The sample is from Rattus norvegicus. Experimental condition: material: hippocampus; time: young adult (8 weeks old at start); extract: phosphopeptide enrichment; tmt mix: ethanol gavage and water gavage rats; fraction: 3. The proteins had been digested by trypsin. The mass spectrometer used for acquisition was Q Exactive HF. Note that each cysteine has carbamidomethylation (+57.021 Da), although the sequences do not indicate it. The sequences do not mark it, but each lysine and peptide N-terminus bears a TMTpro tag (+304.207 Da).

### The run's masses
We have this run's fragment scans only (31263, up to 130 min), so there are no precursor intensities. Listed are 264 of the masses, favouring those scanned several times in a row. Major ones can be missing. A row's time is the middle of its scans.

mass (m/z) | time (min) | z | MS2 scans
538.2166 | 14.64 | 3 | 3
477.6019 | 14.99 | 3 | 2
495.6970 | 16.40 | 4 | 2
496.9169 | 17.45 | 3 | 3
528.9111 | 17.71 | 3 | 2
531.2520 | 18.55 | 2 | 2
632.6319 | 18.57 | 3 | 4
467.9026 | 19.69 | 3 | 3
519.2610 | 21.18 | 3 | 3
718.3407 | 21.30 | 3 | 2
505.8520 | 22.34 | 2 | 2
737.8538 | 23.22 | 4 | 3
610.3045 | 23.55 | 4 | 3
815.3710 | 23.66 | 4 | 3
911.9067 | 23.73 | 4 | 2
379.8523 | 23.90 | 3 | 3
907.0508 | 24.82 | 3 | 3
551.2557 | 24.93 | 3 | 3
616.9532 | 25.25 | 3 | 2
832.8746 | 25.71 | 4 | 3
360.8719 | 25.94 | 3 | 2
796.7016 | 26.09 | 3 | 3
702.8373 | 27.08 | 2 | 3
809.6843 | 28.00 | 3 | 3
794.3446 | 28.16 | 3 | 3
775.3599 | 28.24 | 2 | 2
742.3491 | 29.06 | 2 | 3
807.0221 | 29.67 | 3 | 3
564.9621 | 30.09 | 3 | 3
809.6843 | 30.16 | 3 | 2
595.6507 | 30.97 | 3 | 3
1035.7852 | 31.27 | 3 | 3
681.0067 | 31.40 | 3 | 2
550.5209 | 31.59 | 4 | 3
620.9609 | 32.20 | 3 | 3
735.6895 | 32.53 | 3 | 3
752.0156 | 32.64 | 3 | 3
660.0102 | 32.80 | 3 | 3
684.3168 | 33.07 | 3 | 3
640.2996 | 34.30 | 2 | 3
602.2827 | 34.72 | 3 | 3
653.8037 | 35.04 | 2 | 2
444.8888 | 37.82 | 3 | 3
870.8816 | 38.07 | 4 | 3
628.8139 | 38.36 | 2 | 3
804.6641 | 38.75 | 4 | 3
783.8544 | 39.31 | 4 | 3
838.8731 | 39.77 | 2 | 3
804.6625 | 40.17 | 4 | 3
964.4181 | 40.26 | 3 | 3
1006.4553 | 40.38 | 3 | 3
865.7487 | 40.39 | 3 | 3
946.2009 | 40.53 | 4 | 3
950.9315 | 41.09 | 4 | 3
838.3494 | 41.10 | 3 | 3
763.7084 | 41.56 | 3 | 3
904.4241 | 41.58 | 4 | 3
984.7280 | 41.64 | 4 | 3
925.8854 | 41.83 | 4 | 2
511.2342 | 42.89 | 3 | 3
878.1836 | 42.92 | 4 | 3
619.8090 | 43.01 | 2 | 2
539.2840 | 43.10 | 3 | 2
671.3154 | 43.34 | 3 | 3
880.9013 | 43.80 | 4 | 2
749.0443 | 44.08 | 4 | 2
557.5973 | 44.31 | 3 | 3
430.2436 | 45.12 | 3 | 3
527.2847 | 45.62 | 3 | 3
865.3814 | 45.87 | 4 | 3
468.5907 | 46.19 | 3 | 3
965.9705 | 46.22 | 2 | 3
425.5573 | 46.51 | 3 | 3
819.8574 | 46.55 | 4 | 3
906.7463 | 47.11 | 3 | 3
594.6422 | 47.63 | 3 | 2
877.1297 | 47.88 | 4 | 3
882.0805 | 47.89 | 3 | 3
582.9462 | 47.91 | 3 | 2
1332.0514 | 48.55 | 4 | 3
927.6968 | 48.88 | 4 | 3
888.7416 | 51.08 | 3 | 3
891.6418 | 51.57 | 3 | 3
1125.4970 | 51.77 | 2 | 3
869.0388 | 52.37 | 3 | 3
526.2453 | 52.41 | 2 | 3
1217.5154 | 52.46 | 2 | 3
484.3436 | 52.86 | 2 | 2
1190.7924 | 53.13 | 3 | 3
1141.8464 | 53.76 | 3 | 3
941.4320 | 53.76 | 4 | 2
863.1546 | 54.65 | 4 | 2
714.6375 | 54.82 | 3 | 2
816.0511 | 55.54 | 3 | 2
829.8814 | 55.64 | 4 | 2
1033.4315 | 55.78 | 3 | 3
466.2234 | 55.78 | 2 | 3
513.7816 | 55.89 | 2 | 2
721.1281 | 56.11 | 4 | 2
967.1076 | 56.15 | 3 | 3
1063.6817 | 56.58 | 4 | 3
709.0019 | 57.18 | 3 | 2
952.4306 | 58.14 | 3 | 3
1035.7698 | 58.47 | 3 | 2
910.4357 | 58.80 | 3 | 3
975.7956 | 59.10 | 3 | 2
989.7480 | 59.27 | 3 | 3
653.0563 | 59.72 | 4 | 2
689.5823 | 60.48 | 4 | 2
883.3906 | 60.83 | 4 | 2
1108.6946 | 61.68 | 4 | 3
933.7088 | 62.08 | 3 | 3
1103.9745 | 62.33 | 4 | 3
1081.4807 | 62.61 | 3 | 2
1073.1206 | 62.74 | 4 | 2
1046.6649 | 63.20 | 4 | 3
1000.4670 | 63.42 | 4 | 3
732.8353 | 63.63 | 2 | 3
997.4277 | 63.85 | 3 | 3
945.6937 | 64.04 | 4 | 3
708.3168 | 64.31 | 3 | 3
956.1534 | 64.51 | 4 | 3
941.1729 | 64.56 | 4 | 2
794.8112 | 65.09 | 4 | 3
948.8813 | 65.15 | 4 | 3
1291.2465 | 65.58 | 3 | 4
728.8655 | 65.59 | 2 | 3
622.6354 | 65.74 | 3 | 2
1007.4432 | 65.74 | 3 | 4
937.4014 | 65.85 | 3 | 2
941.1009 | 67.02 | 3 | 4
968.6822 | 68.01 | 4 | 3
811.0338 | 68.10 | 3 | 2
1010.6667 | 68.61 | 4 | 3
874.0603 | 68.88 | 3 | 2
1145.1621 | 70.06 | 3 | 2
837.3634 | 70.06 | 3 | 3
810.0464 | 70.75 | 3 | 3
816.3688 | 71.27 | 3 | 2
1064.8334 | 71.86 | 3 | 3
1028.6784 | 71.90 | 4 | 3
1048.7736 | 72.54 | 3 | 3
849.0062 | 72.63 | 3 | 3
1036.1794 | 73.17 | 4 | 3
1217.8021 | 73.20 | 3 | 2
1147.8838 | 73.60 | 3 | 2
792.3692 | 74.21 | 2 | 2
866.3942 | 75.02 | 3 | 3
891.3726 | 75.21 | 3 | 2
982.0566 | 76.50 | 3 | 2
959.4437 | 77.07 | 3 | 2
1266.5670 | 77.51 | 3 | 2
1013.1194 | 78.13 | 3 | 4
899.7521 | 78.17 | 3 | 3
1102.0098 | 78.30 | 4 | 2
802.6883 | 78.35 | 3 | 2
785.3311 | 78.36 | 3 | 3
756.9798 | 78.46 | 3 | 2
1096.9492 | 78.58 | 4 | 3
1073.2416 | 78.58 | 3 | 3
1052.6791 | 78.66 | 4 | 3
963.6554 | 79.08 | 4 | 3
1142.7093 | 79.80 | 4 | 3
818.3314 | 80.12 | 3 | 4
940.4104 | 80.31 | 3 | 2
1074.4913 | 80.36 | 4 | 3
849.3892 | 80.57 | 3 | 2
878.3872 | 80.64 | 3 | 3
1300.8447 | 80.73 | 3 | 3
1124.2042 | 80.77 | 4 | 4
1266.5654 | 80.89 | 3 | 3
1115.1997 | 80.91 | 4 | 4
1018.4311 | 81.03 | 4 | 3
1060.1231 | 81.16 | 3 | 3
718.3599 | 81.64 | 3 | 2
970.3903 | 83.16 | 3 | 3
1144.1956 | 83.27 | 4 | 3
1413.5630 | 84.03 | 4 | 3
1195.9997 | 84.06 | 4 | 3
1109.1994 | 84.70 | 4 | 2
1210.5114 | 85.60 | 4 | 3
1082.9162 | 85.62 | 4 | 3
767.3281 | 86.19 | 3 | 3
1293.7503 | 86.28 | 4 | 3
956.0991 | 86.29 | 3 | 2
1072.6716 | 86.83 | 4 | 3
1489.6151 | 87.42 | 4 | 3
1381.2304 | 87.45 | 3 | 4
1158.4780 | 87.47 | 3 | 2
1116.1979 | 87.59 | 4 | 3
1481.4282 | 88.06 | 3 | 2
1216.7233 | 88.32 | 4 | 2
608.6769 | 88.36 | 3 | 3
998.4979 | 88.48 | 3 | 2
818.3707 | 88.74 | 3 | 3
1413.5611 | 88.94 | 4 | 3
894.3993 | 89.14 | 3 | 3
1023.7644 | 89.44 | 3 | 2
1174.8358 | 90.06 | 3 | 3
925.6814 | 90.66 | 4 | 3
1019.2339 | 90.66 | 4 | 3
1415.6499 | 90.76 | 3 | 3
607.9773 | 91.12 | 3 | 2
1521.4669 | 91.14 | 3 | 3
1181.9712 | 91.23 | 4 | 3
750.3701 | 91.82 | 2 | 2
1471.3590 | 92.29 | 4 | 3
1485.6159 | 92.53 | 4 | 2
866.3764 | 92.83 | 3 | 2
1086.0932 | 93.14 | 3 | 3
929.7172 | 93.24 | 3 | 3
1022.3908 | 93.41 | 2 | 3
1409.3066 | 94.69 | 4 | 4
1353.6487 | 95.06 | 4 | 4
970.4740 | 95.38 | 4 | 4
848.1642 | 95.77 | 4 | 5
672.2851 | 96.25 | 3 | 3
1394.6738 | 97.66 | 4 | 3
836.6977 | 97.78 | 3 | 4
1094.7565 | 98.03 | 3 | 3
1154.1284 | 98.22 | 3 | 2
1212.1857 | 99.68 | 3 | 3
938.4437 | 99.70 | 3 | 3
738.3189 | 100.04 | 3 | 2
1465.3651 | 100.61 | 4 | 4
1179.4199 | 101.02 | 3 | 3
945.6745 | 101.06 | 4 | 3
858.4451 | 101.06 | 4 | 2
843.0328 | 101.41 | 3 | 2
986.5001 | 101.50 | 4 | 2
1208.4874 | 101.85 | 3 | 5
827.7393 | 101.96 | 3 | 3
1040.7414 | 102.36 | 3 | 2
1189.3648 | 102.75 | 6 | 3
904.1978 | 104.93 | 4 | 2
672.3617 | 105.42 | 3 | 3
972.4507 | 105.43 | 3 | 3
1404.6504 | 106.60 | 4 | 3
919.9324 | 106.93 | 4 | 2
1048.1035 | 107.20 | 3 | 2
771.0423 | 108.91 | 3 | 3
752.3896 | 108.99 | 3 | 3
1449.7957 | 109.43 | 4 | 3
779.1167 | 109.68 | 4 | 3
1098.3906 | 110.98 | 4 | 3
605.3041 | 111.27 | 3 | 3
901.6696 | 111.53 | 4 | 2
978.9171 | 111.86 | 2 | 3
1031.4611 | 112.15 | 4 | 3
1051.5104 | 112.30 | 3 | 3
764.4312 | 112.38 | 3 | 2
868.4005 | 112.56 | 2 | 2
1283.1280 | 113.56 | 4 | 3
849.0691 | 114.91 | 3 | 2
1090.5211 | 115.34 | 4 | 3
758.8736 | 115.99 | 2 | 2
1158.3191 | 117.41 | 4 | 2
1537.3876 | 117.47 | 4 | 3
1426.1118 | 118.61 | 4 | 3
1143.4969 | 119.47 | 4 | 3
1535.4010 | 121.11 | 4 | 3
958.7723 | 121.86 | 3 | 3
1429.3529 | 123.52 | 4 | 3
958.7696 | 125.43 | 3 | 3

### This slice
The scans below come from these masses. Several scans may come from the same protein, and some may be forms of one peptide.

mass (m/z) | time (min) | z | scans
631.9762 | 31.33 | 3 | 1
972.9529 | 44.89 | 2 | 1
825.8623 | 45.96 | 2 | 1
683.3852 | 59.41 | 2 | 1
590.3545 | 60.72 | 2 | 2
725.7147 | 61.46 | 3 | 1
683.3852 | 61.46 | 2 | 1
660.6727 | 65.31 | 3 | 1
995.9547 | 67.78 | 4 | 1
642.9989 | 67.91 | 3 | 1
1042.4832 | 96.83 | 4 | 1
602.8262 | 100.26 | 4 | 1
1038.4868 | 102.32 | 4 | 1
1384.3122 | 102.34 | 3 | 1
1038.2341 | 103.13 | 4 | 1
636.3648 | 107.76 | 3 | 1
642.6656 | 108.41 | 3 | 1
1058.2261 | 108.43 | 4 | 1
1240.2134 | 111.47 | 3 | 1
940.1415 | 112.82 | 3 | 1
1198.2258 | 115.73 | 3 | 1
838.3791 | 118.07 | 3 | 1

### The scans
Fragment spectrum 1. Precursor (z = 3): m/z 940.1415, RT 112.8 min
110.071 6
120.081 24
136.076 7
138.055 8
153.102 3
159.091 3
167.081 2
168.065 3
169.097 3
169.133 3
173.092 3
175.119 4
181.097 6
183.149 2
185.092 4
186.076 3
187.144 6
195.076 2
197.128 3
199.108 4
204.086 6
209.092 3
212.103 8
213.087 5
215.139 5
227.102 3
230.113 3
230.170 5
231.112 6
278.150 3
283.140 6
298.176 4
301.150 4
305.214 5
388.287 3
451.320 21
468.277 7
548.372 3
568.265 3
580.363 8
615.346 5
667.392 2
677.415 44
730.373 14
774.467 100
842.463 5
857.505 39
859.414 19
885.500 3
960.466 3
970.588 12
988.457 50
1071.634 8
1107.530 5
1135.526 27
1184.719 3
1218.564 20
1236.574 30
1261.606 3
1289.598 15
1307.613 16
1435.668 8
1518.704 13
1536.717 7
Assigned peaks: 120.081 = imm. F | 136.076 = imm. Y | 173.092 = int(TA) | 187.144 = int(TI-CO) | 197.128 = int(TI-H2O) | 199.108 = int(PE-CO) | 209.092 = int(PE-H2O) | 212.103 = int(QT-H2O) | 215.139 = int(TI) | 227.102 = int(PE) | 230.113 = int(QT) | 283.140 = int(TAQ-H2O) | 301.150 = int(TAQ) | 305.214 = whole tag | 451.320 = y1 | 468.277 = b1 | 580.363 = y2 | 615.346 = b2 | 677.415 = y3 | 730.373 = b3 | 774.467 = y4 | 857.505 = y5-H3PO4 | 859.414 = b4 | 960.466 = a5 | 970.588 = y6-H3PO4 | 988.457 = b5 | 1071.634 = y7-H3PO4 | 1107.530 = a6 | 1135.526 = b6 | 1184.719 = y8-H3PO4 | 1218.564 = b7-H2O | 1236.574 = b7 | 1289.598 = b8-H2O | 1307.613 = b8 | 1435.668 = b9 | 1518.704 = b10-H2O | 1536.717 = b10
Assignment: YFDEEFTAQTITIT[Phospho]PPEK
Posterior probability: 0.99
From: RAC-gamma serine/threonine-protein kinase (Akt3, Q63484)

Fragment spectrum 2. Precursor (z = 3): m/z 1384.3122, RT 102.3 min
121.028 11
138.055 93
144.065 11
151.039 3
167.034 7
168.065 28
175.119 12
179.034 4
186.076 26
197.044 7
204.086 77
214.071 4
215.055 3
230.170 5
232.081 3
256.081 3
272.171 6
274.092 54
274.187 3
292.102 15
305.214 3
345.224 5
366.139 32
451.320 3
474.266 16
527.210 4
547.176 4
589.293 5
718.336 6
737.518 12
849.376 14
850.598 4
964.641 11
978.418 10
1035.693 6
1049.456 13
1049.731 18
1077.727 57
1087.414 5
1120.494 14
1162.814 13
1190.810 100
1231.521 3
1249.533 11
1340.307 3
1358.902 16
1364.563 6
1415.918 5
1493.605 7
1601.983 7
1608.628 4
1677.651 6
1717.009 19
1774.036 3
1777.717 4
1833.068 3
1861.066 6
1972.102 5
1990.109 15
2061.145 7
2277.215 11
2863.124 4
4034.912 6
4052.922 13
Assigned peaks: 175.119 = y1 | 274.187 = y2 | 305.214 = whole tag | 345.224 = y3 | 474.266 = y4 | 527.210 = int(PAGGEN[Deamidated]) | 589.293 = y5 | 718.336 = y6 | 737.518 = b1 | 849.376 = y7 | 850.598 = b2 | 964.641 = b4 | 978.418 = y8 | 1049.456 = y9 | 1049.731 = a5 | 1077.727 = b5 | 1120.494 = y10 | 1162.814 = a6 | 1190.810 = b6 | 1231.521 = y11-H2O | 1249.533 = y11 | 1358.902 = b8 | 1364.563 = y12 | 1415.918 = b9 | 1493.605 = y13 | 1601.983 = b11 | 1608.628 = y14 | 1677.651 = y15-H2O | 1717.009 = b12 | 1774.036 = b13 | 1777.717 = y16-NH3 | 1833.068 = a14 | 1861.066 = b14 | 1972.102 = b15-H2O | 1990.109 = b15 | 2061.145 = b16 | 2863.124 = y28-H3PO4
Assignment: KLGGLLPAGGEN[Deamidated]GSEAT[Phospho]DVSDEDEAAEMEDEAVR
Posterior probability: 0.90
From: Phosphoinositide phospholipase C (Plcd1, A0A8I5Y0I7)

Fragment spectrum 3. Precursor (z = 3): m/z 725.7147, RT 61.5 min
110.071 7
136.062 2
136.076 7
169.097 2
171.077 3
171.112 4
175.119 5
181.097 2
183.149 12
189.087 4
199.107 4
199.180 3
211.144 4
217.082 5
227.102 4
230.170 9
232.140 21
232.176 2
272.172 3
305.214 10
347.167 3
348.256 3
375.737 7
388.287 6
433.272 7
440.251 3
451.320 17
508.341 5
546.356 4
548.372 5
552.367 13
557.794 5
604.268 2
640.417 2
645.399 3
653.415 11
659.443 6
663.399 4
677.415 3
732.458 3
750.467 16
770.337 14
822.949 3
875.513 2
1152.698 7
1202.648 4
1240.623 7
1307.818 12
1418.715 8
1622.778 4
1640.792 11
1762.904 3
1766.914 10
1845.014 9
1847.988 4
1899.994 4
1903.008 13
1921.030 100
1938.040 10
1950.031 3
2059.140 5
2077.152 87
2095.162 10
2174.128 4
Assigned peaks: 175.119 = y1 | 232.140 = y2 | 305.214 = whole tag | 347.167 = y3 | 433.272 = b1 | 546.356 = b2 | 604.268 = y5 | 659.443 = b3 | 770.337 = y7-H3PO4 | 822.949 = y12-H3PO4^2 | 875.513 = b5 | 1202.648 = y8-H3PO4 | 1307.818 = b6 | 1418.715 = y10-H3PO4
Assignment: QLISEKPS[Phospho]QEDGR
Posterior probability: 0.99
From: Guided entry of tail-anchored proteins factor CAMLG (Camlg, Q6DGG9)

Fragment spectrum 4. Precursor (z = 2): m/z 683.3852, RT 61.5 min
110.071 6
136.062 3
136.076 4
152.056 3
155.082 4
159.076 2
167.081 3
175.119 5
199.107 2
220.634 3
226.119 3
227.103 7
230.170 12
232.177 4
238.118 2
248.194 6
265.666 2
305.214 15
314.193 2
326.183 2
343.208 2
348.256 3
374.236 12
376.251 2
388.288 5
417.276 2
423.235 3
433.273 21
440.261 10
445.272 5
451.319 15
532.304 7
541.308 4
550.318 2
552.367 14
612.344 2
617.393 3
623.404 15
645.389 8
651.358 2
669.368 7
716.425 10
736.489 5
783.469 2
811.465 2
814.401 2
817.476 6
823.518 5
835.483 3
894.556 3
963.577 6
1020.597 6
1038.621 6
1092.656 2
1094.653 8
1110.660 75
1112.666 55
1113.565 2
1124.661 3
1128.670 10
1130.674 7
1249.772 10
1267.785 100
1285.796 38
Assigned peaks: 305.214 = whole tag | 445.272 = b2-H3PO4 | 451.319 = y1 | 532.304 = b3-H3PO4 | 552.367 = y2 | 623.404 = y3 | 645.389 = b4-H3PO4 | 716.425 = b5-H3PO4 | 736.489 = y4 | 814.401 = b5 | 817.476 = b6-H3PO4 | 823.518 = y5 | 894.556 = y6
Assignment: S[Phospho]ASLATK
Posterior probability: 0.99
From: Golgin A7 family, member B (Golga7b, A0ABK0LAJ0)

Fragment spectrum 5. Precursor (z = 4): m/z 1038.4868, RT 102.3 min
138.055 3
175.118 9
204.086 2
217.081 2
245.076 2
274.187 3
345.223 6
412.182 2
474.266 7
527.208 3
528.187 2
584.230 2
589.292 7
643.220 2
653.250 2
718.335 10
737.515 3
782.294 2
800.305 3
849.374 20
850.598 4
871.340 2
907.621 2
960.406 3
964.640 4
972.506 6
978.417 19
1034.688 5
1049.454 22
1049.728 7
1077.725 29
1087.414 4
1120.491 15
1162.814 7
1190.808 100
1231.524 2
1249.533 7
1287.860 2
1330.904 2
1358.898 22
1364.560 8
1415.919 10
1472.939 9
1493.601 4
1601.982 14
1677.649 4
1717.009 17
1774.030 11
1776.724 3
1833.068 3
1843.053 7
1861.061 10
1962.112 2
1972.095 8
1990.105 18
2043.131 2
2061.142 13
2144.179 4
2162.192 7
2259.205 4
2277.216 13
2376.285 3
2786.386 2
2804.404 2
The same neutral mass as scan 2, in a different charge state and at about the same time. A modification may sit on another residue here, which would move the fragments between the two sites. Recurring here: that scan's y6, y7, y8, y9, y10, y11, y12 and y13.
Assigned peaks: 175.118 = y1 | 217.081 = int(TD) | 245.076 = int(EN[Deamidated]) | 274.187 = y2 | 345.223 = y3 | 412.182 = int(PAGGE) | 474.266 = y4 | 527.208 = int(PAGGEN[Deamidated]) | 589.292 = y5 | 718.335 = y6 | 737.515 = b1 | 849.374 = y7 | 850.598 = b2 | 907.621 = b3 | 960.406 = y8-H2O | 964.640 = b4 | 978.417 = y8 | 1049.454 = y9 | 1049.728 = a5 | 1077.725 = b5 | 1120.491 = y10 | 1162.814 = a6 | 1190.808 = b6 | 1231.524 = y11-H2O | 1249.533 = y11 | 1287.860 = b7 | 1330.904 = a8 | 1358.898 = b8 | 1364.560 = y12 | 1415.919 = b9 | 1472.939 = b10 | 1493.601 = y13 | 1601.982 = b11 | 1677.649 = y15-H2O | 1717.009 = b12 | 1774.030 = b13 | 1776.724 = y16-H2O | 1843.053 = b14-H3PO4 | 1972.095 = b15-H3PO4 | 2043.131 = b16-H3PO4 | 2144.179 = b17-H3PO4 | 2259.205 = b18-H3PO4 | 2804.404 = b23-H3PO4
Assignment: KLGGLLPAGGEN[Deamidated]GS[Phospho]EATDVSDEDEAAEMEDEAVR
Posterior probability: 0.90
From: Phosphoinositide phospholipase C (Plcd1, A0A8I5Y0I7)

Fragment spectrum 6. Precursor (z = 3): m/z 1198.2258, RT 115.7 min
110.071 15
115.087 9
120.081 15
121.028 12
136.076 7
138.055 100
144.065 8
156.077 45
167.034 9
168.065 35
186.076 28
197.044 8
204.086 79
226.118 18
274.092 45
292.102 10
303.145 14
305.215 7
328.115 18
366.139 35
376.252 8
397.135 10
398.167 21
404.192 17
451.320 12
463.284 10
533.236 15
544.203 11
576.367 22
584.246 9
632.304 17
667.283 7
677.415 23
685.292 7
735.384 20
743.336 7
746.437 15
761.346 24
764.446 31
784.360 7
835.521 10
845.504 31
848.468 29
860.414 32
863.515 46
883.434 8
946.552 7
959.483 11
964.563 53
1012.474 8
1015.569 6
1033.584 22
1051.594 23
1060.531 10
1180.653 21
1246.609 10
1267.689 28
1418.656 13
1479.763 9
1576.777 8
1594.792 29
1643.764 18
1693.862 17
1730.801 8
Assigned peaks: 110.071 = imm. H | 120.081 = imm. F | 156.077 = y1 | 226.118 = int(PQ) | 303.145 = y2 | 305.215 = whole tag | 328.115 = int(PDD) | 376.252 = b1 | 398.167 = int(PQGD) | 404.192 = y3 | 463.284 = b2 | 533.236 = y4 | 576.367 = b3 | 584.246 = int(PQGDW) | 632.304 = y5 | 677.415 = b4 | 685.292 = int(PQGDWT) | 743.336 = y6-H2O | 746.437 = b5-H2O | 761.346 = y6 | 764.446 = b5 | 835.521 = a6 | 845.504 = b6-H2O | 860.414 = y7 | 863.515 = b6 | 946.552 = b7-H2O | 959.483 = y8 | 964.563 = b7 | 1033.584 = b8-H2O | 1051.594 = b8 | 1060.531 = y9 | 1180.653 = b9-H2O | 1246.609 = y10 | 1267.689 = b10-H3PO4 | 1418.656 = y12 | 1479.763 = b12-H3PO4 | 1594.792 = b13-H3PO4 | 1643.764 = y14 | 1693.862 = b14-H3PO4 | 1730.801 = y15
Assignment: ASITSVTSFS[Phospho]PDDVASPQGDWTVVEVETFH
Posterior probability: 0.98
From: Proline rich 36 (Prr36, D3ZUH5)

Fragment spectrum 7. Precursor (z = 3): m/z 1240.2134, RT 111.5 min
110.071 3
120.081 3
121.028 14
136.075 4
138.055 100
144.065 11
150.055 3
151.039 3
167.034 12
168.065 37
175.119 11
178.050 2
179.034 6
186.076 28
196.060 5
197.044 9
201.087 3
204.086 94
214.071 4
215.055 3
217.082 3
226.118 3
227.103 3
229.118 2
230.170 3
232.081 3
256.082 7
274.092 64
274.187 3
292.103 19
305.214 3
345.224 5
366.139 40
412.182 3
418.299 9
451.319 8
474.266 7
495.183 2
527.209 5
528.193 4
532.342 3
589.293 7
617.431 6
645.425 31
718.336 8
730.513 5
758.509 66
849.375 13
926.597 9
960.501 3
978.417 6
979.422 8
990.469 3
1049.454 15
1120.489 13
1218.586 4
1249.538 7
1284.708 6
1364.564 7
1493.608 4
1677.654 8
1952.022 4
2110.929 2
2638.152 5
Compared with scan 2, the neutral mass is about 432.30 Da lighter. The peaks in common include that scan's y6, y7, y8, y9, y10, y11, y12 and y13. Shifted by that mass: that scan's b2 to 418.299 (b1 here), b4 to 532.342 (b3 here), b5 to 645.425 (b4 here), b6 to 758.509 (b5 here), b8 to 926.597 (b7 here).
Assigned peaks: 175.119 = y1 | 226.118 = int(PAG) | 274.187 = y2 | 305.214 = whole tag | 345.224 = y3 | 412.182 = int(PAGGE) | 418.299 = b1 | 474.266 = y4 | 527.209 = int(PAGGEN[Deamidated]) | 532.342 = b3 | 589.293 = y5 | 617.431 = a4 | 645.425 = b4 | 718.336 = y6 | 730.513 = a5 | 758.509 = b5 | 849.375 = y7 | 926.597 = b7 | 978.417 = y8 | 1049.454 = y9 | 1120.489 = y10 | 1249.538 = y11 | 1284.708 = b11 | 1364.564 = y12 | 1493.608 = y13 | 1677.654 = y15-H2O
Assignment: LGGLLPAGGEN[Deamidated]GS[Phospho]EATDVSDEDEAAEMEDEAVR
Posterior probability: 0.65
Also possible: LGGLLPAGGENGSEATDVS[Phospho]DEDEAAEMEDEAVR at M+1 (0.15); LGGLLPAGGENGS[Phospho]EATDVSDEDEAAEMEDEAVR at M+1 (0.05)
From: Phosphoinositide phospholipase C (Plcd1, A0A8I5Y0I7)

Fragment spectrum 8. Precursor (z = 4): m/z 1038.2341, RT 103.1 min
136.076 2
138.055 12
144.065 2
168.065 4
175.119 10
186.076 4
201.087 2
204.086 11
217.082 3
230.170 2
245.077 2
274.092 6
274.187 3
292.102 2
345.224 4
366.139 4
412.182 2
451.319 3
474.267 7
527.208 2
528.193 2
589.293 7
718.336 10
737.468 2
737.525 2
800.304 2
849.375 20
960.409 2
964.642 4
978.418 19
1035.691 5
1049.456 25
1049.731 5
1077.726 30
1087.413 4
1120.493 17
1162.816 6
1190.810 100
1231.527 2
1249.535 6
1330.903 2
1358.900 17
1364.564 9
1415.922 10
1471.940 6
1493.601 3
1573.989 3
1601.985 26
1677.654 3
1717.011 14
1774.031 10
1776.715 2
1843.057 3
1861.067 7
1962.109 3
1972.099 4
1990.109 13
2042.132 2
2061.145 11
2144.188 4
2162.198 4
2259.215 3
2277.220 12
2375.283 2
Relative to scan 2, the neutral mass is about 1.01 Da lighter. Recurring here: that scan's y6, y7, y8, y9, y10, y11, y12 and y13.
Assigned peaks: 175.119 = y1 | 201.087 = int(EA) | 217.082 = int(SE) | 245.077 = int(DE) | 274.187 = y2 | 345.224 = y3 | 412.182 = int(PAGGE) | 474.267 = y4 | 589.293 = y5 | 718.336 = y6 | 849.375 = y7 | 960.409 = y8-H2O | 964.642 = b4 | 978.418 = y8 | 1049.456 = y9 | 1049.731 = a5 | 1077.726 = b5 | 1120.493 = y10 | 1162.816 = a6 | 1190.810 = b6 | 1231.527 = y11-H2O | 1249.535 = y11 | 1330.903 = a8 | 1358.900 = b8 | 1364.564 = y12 | 1415.922 = b9 | 1493.601 = y13 | 1573.989 = a11 | 1601.985 = b11 | 1677.654 = y15-H3PO4 | 1776.715 = y16-H3PO4 | 1843.057 = b14-NH3 | 1972.099 = b15-NH3 | 2144.188 = b17-NH3 | 2259.215 = b18-NH3 | 2375.283 = b19
Assignment: KLGGLLPAGGENGSEATDVS[Phospho]DEDEAAEMEDEAVR
Posterior probability: 0.90
Also possible: KLGGLLPAGGENGS[Phospho]EATDVSDEDEAAEMEDEAVR (0.05)
Same sequence; the site is what is uncertain.
From: Phosphoinositide phospholipase C (Plcd1, A0A8I5Y0I7)

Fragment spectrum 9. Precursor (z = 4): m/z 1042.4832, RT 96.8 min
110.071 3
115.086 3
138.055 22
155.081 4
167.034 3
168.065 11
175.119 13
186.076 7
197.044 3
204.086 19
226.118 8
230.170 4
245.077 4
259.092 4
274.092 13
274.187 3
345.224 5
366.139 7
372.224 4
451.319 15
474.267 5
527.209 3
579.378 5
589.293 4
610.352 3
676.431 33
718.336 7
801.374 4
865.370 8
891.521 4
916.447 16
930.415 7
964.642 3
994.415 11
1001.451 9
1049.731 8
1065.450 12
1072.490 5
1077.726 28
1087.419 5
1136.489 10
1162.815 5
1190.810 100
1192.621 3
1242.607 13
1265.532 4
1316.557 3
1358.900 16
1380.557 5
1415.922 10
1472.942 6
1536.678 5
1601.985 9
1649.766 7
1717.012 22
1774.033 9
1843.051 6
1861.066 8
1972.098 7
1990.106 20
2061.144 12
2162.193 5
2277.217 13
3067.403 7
Relative to scan 5, the neutral mass is about 15.99 Da heavier. The peaks in common include that scan's b12, b13, y1, y2, y3, y4, y5 and y6. Shifted by that mass: scan 5's y7 to 865.370, y8 to 994.415, y9 to 1065.450, y10 to 1136.489, y11 to 1265.532.
Assigned peaks: 175.119 = y1 | 226.118 = int(PAG) | 245.077 = int(EN[Deamidated]) | 274.187 = y2 | 345.224 = y3 | 474.267 = y4 | 527.209 = int(PAGGEN[Deamidated]) | 589.293 = y5 | 718.336 = y6 | 801.374 = y7-CH4SO | 865.370 = y7 | 930.415 = y8-CH4SO | 964.642 = b4 | 994.415 = y8 | 1001.451 = y9-CH4SO | 1049.731 = a5 | 1065.450 = y9 | 1072.490 = y10-CH4SO | 1077.726 = b5 | 1136.489 = y10 | 1162.815 = a6 | 1190.810 = b6 | 1265.532 = y11 | 1316.557 = y12-CH4SO | 1358.900 = b8 | 1380.557 = y12 | 1415.922 = b9 | 1472.942 = b10 | 1601.985 = b11 | 1717.012 = b12 | 1774.033 = b13 | 1843.051 = b14-H3PO4 | 1972.098 = b15-H3PO4
Assignment: KLGGLLPAGGEN[Deamidated]GS[Phospho]EATDVSDEDEAAEM[Oxidation]EDEAVR
Posterior probability: 0.90
From: Phosphoinositide phospholipase C (Plcd1, A0A8I5Y0I7)

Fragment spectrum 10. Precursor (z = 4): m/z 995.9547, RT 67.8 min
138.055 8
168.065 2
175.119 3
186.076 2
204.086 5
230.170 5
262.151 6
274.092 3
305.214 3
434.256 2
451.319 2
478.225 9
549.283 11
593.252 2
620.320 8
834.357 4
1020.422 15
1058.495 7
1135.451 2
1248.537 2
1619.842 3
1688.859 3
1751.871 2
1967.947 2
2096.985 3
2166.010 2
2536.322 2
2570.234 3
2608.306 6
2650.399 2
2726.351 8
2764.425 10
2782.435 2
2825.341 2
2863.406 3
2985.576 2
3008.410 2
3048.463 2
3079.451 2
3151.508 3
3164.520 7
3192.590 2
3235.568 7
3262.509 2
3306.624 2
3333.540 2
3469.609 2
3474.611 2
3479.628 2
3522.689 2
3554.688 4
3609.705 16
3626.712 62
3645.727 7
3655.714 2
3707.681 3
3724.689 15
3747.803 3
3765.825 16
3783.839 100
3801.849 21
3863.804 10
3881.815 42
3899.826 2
Assigned peaks: 175.119 = y1 | 262.151 = y2 | 305.214 = whole tag | 434.256 = b1 | 478.225 = y4 | 549.283 = b2 | 593.252 = y5 | 620.320 = b3 | 834.357 = y8-H3PO4 | 1020.422 = y10-H3PO4 | 1058.495 = b7 | 1135.451 = y11-H3PO4 | 1248.537 = y12-H3PO4 | 1619.842 = b9 | 1688.859 = b10-H3PO4 | 1751.871 = y14-H3PO4 | 1967.947 = y16-H3PO4 | 2096.985 = y17-H3PO4 | 2650.399 = b16-H3PO4 | 2825.341 = y20-H3PO4 | 2863.406 = b17
Assignment: EDAPPEDKES[Phospho]ESEAKLDGETAS[Phospho]DSESR
Posterior probability: 0.65
Also possible: EDAPPEDKES[Phospho]ESEAKLDGET[Phospho]ASDSESR (0.30)
Same sequence; the site is what is uncertain.
From: Phosphatidate cytidylyltransferase 2 (Cds2, Q91XU8)

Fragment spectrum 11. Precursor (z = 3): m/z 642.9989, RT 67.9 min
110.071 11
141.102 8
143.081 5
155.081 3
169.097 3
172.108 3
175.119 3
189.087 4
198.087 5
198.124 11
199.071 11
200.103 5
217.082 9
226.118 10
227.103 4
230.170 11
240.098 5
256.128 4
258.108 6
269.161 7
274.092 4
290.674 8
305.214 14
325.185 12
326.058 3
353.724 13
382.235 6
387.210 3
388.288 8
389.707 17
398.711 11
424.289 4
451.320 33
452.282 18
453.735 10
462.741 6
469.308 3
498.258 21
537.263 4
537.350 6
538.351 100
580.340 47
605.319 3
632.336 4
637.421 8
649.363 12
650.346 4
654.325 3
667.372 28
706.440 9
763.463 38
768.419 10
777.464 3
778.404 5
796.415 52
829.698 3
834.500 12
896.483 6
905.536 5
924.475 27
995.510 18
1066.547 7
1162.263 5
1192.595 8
Assigned peaks: 143.081 = int(AA) | 172.108 = int(QA-CO) | 189.087 = int(SE-CO) | 199.071 = int(SE-H2O) | 200.103 = int(QA) | 217.082 = int(SE) | 240.098 = int(EQ-H2O) | 258.108 = int(EQ) | 305.214 = whole tag | 353.724 = y4-H3PO4^2 | 382.235 = y5-H3PO4^2 | 424.289 = a1 | 451.320 = y1 | 452.282 = b1 | 538.351 = y2 | 580.340 = b2 | 637.421 = y3 | 649.363 = b3-H2O | 650.346 = b3-NH3 | 667.372 = b3 | 706.440 = y4-H3PO4 | 763.463 = y5-H3PO4 | 768.419 = a4 | 778.404 = b4-H2O | 796.415 = b4 | 834.500 = y6-H3PO4 | 896.483 = a5 | 905.536 = y7-H3PO4 | 924.475 = b5 | 995.510 = b6 | 1066.547 = b7 | 1192.595 = b9-H3PO4
Assignment: FQSEQAAGS[Phospho]VSK
Posterior probability: 0.99
From: Mitochondrial fission 1 protein (Fis1, P84817)

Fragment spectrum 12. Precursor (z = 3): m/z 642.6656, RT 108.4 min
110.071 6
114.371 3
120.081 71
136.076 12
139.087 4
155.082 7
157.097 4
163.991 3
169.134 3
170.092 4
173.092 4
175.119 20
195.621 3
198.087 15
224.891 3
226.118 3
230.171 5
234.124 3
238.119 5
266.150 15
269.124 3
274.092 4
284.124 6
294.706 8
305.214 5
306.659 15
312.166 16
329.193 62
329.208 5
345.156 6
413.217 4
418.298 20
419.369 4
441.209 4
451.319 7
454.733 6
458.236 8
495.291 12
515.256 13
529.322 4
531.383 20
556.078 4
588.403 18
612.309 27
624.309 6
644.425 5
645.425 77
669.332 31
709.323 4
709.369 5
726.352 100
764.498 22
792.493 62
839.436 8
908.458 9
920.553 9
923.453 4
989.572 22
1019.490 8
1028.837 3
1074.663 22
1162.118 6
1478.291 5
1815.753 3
Assigned peaks: 120.081 = imm. F | 155.082 = int(GP) | 175.119 = y1 | 269.124 = int(GGPG) | 284.124 = int(PGE) | 305.214 = whole tag | 306.659 = y6^2 | 312.166 = y3-NH3 | 329.193 = y3 | 418.298 = b1 | 441.209 = y4-NH3 | 454.733 = y10-H3PO4^2 | 458.236 = y4 | 515.256 = y5 | 531.383 = b2 | 588.403 = b3 | 612.309 = y6 | 645.425 = b4 | 669.332 = y7 | 709.323 = y8-NH3 | 726.352 = y8 | 764.498 = a5 | 792.493 = b5 | 839.436 = y9 | 908.458 = y10-H3PO4 | 920.553 = b6 | 989.572 = b7-H3PO4
Assignment: LLGGFQS[Phospho]LGGPGEPGR
Posterior probability: 0.99
From: Ankyrin repeat domain-containing protein 34A (Ankrd34a, Q5BJT1)

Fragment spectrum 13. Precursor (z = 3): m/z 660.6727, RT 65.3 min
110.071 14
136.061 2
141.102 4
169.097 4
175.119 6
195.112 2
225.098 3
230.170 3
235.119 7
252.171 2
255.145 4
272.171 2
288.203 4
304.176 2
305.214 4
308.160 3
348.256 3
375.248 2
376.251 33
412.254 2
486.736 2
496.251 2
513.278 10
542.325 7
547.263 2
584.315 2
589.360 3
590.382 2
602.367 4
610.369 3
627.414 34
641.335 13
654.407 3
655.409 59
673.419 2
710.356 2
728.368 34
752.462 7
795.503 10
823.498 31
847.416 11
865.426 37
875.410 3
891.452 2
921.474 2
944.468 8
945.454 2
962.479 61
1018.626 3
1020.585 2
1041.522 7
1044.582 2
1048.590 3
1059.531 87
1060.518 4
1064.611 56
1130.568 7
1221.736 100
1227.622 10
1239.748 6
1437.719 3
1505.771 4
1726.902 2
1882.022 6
Assigned peaks: 110.071 = imm. H | 141.102 = int(PA-CO) | 169.097 = int(PA) | 175.119 = y1 | 195.112 = int(PP) | 225.098 = int(HS) | 235.119 = int(PH) | 255.145 = y2-NH3 | 272.171 = y2 | 305.214 = whole tag | 348.256 = a1 | 376.251 = b1 | 496.251 = y5-NH3 | 513.278 = y5 | 542.325 = b3-H3PO4 | 547.263 = int(PPHSGA) | 584.315 = y6 | 641.335 = y7 | 655.409 = b4-H3PO4 | 710.356 = y8-H2O | 728.368 = y8 | 752.462 = b5-H3PO4 | 823.498 = b6-H3PO4 | 847.416 = y9-H2O | 865.426 = y9 | 921.474 = b6 | 944.468 = y10-H2O | 945.454 = y10-NH3 | 962.479 = y10 | 1041.522 = y11-H2O | 1059.531 = y11 | 1130.568 = y12 | 1227.622 = y13
Assignment: APS[Phospho]LPAPPHSGAPGSPR
Posterior probability: 0.99
From: Ankyrin repeat domain-containing protein 34A (Ankrd34a, Q5BJT1)

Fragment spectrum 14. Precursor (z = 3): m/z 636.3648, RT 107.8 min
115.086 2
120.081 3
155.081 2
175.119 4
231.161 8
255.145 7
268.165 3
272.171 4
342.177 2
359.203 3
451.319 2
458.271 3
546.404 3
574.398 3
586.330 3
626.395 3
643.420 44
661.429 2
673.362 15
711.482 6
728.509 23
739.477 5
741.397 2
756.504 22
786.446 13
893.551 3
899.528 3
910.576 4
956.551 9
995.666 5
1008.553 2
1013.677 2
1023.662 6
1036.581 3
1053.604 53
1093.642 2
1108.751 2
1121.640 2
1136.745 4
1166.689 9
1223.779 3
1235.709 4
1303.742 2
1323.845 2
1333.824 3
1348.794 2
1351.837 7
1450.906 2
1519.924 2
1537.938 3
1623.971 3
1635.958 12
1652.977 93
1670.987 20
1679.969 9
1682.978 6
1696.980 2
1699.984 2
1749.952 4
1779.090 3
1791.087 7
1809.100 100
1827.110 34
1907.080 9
Assigned peaks: 155.081 = int(PG) | 175.119 = y1 | 231.161 = b1^2 | 255.145 = y2-NH3 | 268.165 = int(LPG) | 272.171 = y2 | 342.177 = y3-NH3 | 359.203 = y3 | 458.271 = y4 | 546.404 = a2 | 574.398 = b2 | 586.330 = y5 | 643.420 = b3-H3PO4 | 673.362 = y6 | 741.397 = b3 | 756.504 = b4-H3PO4 | 786.446 = y7 | 899.528 = y8 | 910.576 = b6-H3PO4 | 956.551 = y9 | 1008.553 = b6 | 1023.662 = b7-H3PO4 | 1036.581 = y10-NH3 | 1053.604 = y10 | 1093.642 = a7 | 1121.640 = b7 | 1136.745 = b8-H3PO4 | 1166.689 = y11 | 1223.779 = b9-H3PO4 | 1235.709 = y12-H3PO4 | 1303.742 = b9-H2O | 1348.794 = y13-H3PO4 | 1351.837 = b10-H3PO4 | 1450.906 = b11-H3PO4 | 1537.938 = b12-H3PO4 | 1907.080 = p
Assignment: RLS[Phospho]LPGLLSQVSPR
Posterior probability: 0.99
From: Alsin (Als2, P0C5Y8)

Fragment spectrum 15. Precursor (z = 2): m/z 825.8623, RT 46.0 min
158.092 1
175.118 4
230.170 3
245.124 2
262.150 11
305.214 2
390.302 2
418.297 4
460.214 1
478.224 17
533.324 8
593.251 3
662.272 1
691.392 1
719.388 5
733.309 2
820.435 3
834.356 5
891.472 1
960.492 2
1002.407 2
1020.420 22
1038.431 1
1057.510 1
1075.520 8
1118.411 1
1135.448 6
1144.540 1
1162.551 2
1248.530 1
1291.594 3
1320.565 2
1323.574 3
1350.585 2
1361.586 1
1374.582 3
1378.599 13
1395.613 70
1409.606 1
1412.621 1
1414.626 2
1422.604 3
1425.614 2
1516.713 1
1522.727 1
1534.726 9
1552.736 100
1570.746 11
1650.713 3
Assigned peaks: 158.092 = y1-NH3 | 175.118 = y1 | 245.124 = y2-NH3 | 262.150 = y2 | 305.214 = whole tag | 390.302 = a1 | 418.297 = b1 | 460.214 = y4-H2O | 478.224 = y4 | 533.324 = b2 | 593.251 = y5 | 662.272 = y6-H3PO4 | 691.392 = a4 | 719.388 = b4 | 733.309 = y7-H3PO4 | 820.435 = b5 | 834.356 = y8-H3PO4 | 891.472 = b6 | 960.492 = b7-H3PO4 | 1020.420 = y10-H3PO4 | 1075.520 = b8-H3PO4 | 1135.448 = y11-H3PO4 | 1162.551 = b9-H3PO4 | 1291.594 = b10-H3PO4 | 1650.713 = p
Assignment: LDGETAS[Phospho]DSESR
Posterior probability: 0.99
From: Phosphatidate cytidylyltransferase 2 (Cds2, Q91XU8)

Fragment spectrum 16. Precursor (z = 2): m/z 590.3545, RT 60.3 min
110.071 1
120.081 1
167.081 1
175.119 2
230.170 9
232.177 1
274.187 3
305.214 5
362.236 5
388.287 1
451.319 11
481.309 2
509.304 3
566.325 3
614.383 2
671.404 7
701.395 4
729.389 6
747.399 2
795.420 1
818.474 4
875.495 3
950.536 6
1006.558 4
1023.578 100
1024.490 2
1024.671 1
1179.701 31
Assigned peaks: 120.081 = imm. F | 175.119 = y1 | 305.214 = whole tag | 362.236 = b1 | 481.309 = a2 | 509.304 = b2 | 671.404 = y5 | 818.474 = y6 | 1179.701 = p
Assignment: GFPRRSR
Posterior probability: 0.50
From: Receptor-type tyrosine-protein phosphatase gamma (Ptprg, F1LP13), if the peptide is right

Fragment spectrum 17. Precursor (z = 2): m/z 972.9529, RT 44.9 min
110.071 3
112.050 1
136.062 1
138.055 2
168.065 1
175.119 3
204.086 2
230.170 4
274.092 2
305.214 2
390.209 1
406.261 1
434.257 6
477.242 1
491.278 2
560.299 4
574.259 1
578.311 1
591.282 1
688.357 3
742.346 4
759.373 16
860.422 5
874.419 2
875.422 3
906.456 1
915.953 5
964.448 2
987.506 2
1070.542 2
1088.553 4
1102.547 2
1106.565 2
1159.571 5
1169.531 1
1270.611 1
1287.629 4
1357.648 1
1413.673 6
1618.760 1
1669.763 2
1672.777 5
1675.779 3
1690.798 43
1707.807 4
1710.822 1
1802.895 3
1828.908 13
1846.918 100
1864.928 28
Assigned peaks: 175.119 = y1 | 305.214 = whole tag | 390.209 = y3 | 406.261 = a1 | 434.257 = b1 | 477.242 = y4 | 491.278 = b2 | 560.299 = b3-H3PO4 | 574.259 = y5-NH3 | 591.282 = y5 | 688.357 = b4-H3PO4 | 742.346 = y7-NH3 | 759.373 = y7 | 860.422 = y8 | 874.419 = b6-H3PO4 | 875.422 = b6-H3PO4 iso1 | 987.506 = b7-H3PO4 | 1088.553 = b8-H3PO4 | 1102.547 = y10 | 1159.571 = y11 | 1270.611 = y12-NH3 | 1287.629 = y12 | 1413.673 = y14-H3PO4
Assignment: EGS[Phospho]QGELTPANSQSR
Posterior probability: 0.99
From: COP9 signalosome complex subunit 1 (Gps1, P97834)

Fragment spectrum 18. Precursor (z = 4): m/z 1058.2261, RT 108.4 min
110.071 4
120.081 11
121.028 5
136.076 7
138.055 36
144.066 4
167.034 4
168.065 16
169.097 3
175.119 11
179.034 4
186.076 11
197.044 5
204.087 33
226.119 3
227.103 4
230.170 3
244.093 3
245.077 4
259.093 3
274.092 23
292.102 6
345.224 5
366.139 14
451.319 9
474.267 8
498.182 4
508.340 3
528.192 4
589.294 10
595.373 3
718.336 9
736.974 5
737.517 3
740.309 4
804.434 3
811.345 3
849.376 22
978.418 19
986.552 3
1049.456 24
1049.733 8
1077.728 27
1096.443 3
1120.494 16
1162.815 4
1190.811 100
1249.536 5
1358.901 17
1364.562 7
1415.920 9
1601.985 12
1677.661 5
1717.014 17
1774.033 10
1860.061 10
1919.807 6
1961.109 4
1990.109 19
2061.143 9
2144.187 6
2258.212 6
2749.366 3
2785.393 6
Relative to scan 8, this peptide measures about 79.97 Da heavier. Recurring here: that scan's y5, y6, y7, y8, y9, y10, y11 and y12.
Assigned peaks: 169.097 = int(PA) | 175.119 = y1 | 226.119 = int(PAG) | 244.093 = int(EN) | 245.077 = int(DE) | 345.224 = y3 | 474.267 = y4 | 589.294 = y5 | 718.336 = y6 | 736.974 = b10^2 | 737.517 = b1 | 849.376 = y7 | 978.418 = y8 | 986.552 = b15-NH3^2 | 1049.456 = y9 | 1049.733 = a5 | 1077.728 = b5 | 1120.494 = y10 | 1162.815 = a6 | 1190.811 = b6 | 1249.536 = y11 | 1358.901 = b8 | 1364.562 = y12 | 1415.920 = b9 | 1601.985 = b11 | 1677.661 = y15-H3PO4 | 2258.212 = b18-H3PO4
Assignment: KLGGLLPAGGENGSEAT[Phospho]DVS[Phospho]DEDEAAEMEDEAVR
Posterior probability: 0.55
Also possible: KLGGLLPAGGENGS[Phospho]EATDVS[Phospho]DEDEAAEMEDEAVR (0.40)
Same sequence; the site is what is uncertain.
From: Phosphoinositide phospholipase C (Plcd1, A0A8I5Y0I7)

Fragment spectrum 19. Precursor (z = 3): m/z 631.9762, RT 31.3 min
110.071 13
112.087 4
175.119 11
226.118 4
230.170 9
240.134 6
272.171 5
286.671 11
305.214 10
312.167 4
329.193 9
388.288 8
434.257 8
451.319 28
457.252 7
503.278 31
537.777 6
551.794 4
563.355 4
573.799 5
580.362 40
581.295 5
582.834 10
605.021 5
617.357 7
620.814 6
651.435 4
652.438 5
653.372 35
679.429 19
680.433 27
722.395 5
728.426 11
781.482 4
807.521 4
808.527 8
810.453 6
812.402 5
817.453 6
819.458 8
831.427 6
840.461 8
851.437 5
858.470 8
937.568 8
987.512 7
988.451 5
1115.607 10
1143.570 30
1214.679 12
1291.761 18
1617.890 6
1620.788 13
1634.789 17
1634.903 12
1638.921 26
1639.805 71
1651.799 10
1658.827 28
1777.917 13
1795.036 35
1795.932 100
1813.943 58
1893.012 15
Assigned peaks: 112.087 = imm. R-NH3 | 175.119 = y1 | 272.171 = y2 | 305.214 = whole tag | 312.167 = y3-NH3 | 329.193 = y3 | 457.252 = y4 | 537.777 = b8^2 | 620.814 = b10-H3PO4^2 | 653.372 = y6 | 722.395 = y7-H3PO4 | 831.427 = b6-NH3 | 851.437 = y8-H3PO4 | 1143.570 = b9-H3PO4
Assignment: RDGASGPES[Phospho]PVQGPR
Posterior probability: 0.90
From: Histone-lysine N-methyltransferase 2B (Kmt2b, A0A0G2K1E3)

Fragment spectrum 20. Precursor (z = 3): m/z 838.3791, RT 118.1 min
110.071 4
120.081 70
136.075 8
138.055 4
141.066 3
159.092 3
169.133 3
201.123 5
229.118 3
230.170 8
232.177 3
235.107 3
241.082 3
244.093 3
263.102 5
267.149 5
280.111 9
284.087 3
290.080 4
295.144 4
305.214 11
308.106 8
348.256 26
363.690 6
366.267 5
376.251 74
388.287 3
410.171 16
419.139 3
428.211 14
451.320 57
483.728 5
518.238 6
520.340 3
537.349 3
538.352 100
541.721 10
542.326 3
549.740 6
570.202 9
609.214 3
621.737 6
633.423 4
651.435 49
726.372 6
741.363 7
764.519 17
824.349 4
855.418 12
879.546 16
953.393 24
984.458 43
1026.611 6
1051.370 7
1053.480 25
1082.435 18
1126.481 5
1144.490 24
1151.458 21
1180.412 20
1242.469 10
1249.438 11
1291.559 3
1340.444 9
Assigned peaks: 120.081 = imm. F | 201.123 = int(LS) | 229.118 = int(DL) | 235.107 = int(FD-CO) | 263.102 = int(FD) | 267.149 = int(FF-CO) | 280.111 = int(CF-CO) | 290.080 = int(EC) | 295.144 = int(FF) | 305.214 = whole tag | 308.106 = int(CF) | 348.256 = a1 | 376.251 = b1 | 410.171 = int(FFD) | 451.320 = y1 | 520.340 = y2-H2O | 538.352 = y2 | 542.326 = b3-H3PO4 | 570.202 = int(CFFD) | 633.423 = y3-H2O | 651.435 = y3 | 764.519 = y4 | 824.349 = b5-H3PO4 | 879.546 = y5 | 953.393 = b6-H3PO4 | 1026.611 = y6 | 1051.370 = b6 | 1082.435 = b7-H3PO4 | 1180.412 = b7 | 1242.469 = b8-H3PO4 | 1340.444 = b8
Assignment: APS[Phospho]S[Phospho]DEECFFDLLSK
Posterior probability: 0.99
From: G-protein-signaling modulator 1 (Gpsm1, Q9R080)

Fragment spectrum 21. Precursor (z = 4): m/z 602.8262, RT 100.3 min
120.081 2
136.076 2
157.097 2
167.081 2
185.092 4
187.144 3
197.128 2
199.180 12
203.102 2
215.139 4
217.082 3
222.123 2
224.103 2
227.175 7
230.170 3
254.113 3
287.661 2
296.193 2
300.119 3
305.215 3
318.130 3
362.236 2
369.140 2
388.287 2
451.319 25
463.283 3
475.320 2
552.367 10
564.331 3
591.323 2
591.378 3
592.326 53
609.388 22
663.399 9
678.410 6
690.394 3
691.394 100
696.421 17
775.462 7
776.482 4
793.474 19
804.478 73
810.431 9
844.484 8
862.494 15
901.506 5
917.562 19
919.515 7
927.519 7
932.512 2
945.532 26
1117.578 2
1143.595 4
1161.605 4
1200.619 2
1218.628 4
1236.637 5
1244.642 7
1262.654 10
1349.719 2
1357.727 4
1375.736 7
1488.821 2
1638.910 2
Assigned peaks: 157.097 = int(PS-CO) | 167.081 = int(PS-H2O) | 185.092 = int(PS) | 187.144 = int(IT-CO) | 197.128 = int(IT-H2O) | 199.180 = int(II-CO) | 203.102 = int(TT) | 215.139 = int(IT) | 217.082 = int(TD) | 227.175 = int(II) | 296.193 = y3-H2O^2 | 300.119 = int(TTD-H2O) | 305.215 = whole tag | 318.130 = int(TTD) | 362.236 = b1 | 451.319 = y1 | 463.283 = b2 | 552.367 = y2 | 564.331 = a3 | 591.378 = y3-H2O | 592.326 = b3 | 609.388 = y3 | 663.399 = a4 | 678.410 = y4-H2O | 691.394 = b4 | 696.421 = y4 | 775.462 = y5-H2O | 776.482 = a5 | 793.474 = y5 | 804.478 = b5 | 862.494 = y6-H3PO4 | 917.562 = b6
Assignment: GTEVIIITTDTS[Phospho]PSGTK
Posterior probability: 0.90
From: Ankyrin repeat domain-containing protein 34A (Ankrd34a, Q5BJT1)

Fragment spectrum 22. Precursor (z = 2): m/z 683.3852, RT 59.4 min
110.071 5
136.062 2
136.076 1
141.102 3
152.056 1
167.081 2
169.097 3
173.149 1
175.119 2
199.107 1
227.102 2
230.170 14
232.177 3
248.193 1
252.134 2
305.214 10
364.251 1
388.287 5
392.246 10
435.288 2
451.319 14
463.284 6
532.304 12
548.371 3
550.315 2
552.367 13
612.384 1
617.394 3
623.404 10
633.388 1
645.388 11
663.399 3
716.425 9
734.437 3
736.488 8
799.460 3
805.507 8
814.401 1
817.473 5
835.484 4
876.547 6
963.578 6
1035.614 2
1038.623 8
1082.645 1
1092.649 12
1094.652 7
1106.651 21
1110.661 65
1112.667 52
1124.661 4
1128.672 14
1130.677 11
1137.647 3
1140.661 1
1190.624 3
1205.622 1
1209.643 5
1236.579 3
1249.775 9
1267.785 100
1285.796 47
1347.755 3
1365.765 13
Same precursor as scan 4, but 2 min earlier. A modification may sit on another residue here, which would move the fragments between the two sites. The peaks in common include scan 4's b5, y1, y2, y3 and y4.
Assigned peaks: 305.214 = whole tag | 364.251 = a1 | 392.246 = b1 | 435.288 = a2 | 451.319 = y1 | 463.284 = b2 | 532.304 = b3-H3PO4 | 552.367 = y2 | 623.404 = y3 | 645.388 = b4-H3PO4 | 716.425 = b5-H3PO4 | 736.488 = y4 | 805.507 = y5-H3PO4 | 814.401 = b5 | 817.473 = b6-H3PO4 | 876.547 = y6-H3PO4 | 1365.765 = p
Assignment: SAS[Phospho]LATK
Posterior probability: 0.99
From: Golgin A7 family, member B (Golga7b, A0ABK0LAJ0)

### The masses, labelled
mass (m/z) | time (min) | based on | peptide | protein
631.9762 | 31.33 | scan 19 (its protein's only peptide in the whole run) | RDGASGPES[Phospho]PVQGPR | Kmt2b (rests on one peptide)
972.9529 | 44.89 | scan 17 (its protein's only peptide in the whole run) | EGS[Phospho]QGELTPANSQSR | Gps1 (rests on one peptide)
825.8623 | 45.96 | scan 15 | LDGETAS[Phospho]DSESR | Cds2
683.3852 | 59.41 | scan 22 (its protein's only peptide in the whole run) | SAS[Phospho]LATK | Golga7b (rests on one peptide)
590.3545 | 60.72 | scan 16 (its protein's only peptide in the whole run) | GFPRRSR (uncertain) | Ptprg, if the peptide is right (rests on one peptide)
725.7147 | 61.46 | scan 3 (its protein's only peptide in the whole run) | QLISEKPS[Phospho]QEDGR | Camlg (rests on one peptide)
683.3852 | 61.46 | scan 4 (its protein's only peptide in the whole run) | S[Phospho]ASLATK | Golga7b (rests on one peptide)
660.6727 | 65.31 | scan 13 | APS[Phospho]LPAPPHSGAPGSPR | Ankrd34a
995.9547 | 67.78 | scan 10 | EDAPPEDKES[Phospho]ESEAKLDGETAS[Phospho]DSESR (site uncertain) | Cds2
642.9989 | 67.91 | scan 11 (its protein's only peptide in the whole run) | FQSEQAAGS[Phospho]VSK | Fis1 (rests on one peptide)
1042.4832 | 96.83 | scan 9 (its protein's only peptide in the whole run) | KLGGLLPAGGEN[Deamidated]GS[Phospho]EATDVSDEDEAAEM[Oxidation]EDEAVR | Plcd1 (rests on one peptide)
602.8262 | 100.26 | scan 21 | GTEVIIITTDTS[Phospho]PSGTK | Ankrd34a
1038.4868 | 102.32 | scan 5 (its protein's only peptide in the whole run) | KLGGLLPAGGEN[Deamidated]GS[Phospho]EATDVSDEDEAAEMEDEAVR | Plcd1 (rests on one peptide)
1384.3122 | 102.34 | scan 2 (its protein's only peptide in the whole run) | KLGGLLPAGGEN[Deamidated]GSEAT[Phospho]DVSDEDEAAEMEDEAVR | Plcd1 (rests on one peptide)
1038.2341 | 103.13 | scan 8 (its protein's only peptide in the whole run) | KLGGLLPAGGENGSEATDVS[Phospho]DEDEAAEMEDEAVR (site uncertain) | Plcd1 (rests on one peptide)
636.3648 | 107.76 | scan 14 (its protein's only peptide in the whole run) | RLS[Phospho]LPGLLSQVSPR | Als2 (rests on one peptide)
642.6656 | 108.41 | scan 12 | LLGGFQS[Phospho]LGGPGEPGR | Ankrd34a
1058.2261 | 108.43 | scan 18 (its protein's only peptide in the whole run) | KLGGLLPAGGENGSEAT[Phospho]DVS[Phospho]DEDEAAEMEDEAVR (site uncertain) | Plcd1 (rests on one peptide)
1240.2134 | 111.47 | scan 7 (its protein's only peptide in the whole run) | LGGLLPAGGEN[Deamidated]GS[Phospho]EATDVSDEDEAAEMEDEAVR (modification uncertain) | Plcd1 (rests on one peptide)
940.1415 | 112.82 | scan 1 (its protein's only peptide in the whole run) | YFDEEFTAQTITIT[Phospho]PPEK | Akt3 (rests on one peptide)
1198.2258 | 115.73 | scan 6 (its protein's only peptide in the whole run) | ASITSVTSFS[Phospho]PDDVASPQGDWTVVEVETFH | Prr36 (rests on one peptide)
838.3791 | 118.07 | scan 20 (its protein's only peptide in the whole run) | APS[Phospho]S[Phospho]DEECFFDLLSK | Gpsm1 (rests on one peptide)

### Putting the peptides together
- Scans 2, 5, 7, 8, 9 and 18: 2 peptides of Phosphoinositide phospholipase C (Plcd1, A0A8I5Y0I7). These scans cover residues 441-474 of its 783 residues.
- Scans 10 and 15: 2 peptides of Phosphatidate cytidylyltransferase 2 (Cds2, Q91XU8). These scans cover residues 11-37 of its 443 residues.
- Scans 12, 13 and 21: 3 peptides of Ankyrin repeat domain-containing protein 34A (Ankrd34a, Q5BJT1). These scans cover residues 138-154, 446-462 and 480-495 of its 495 residues.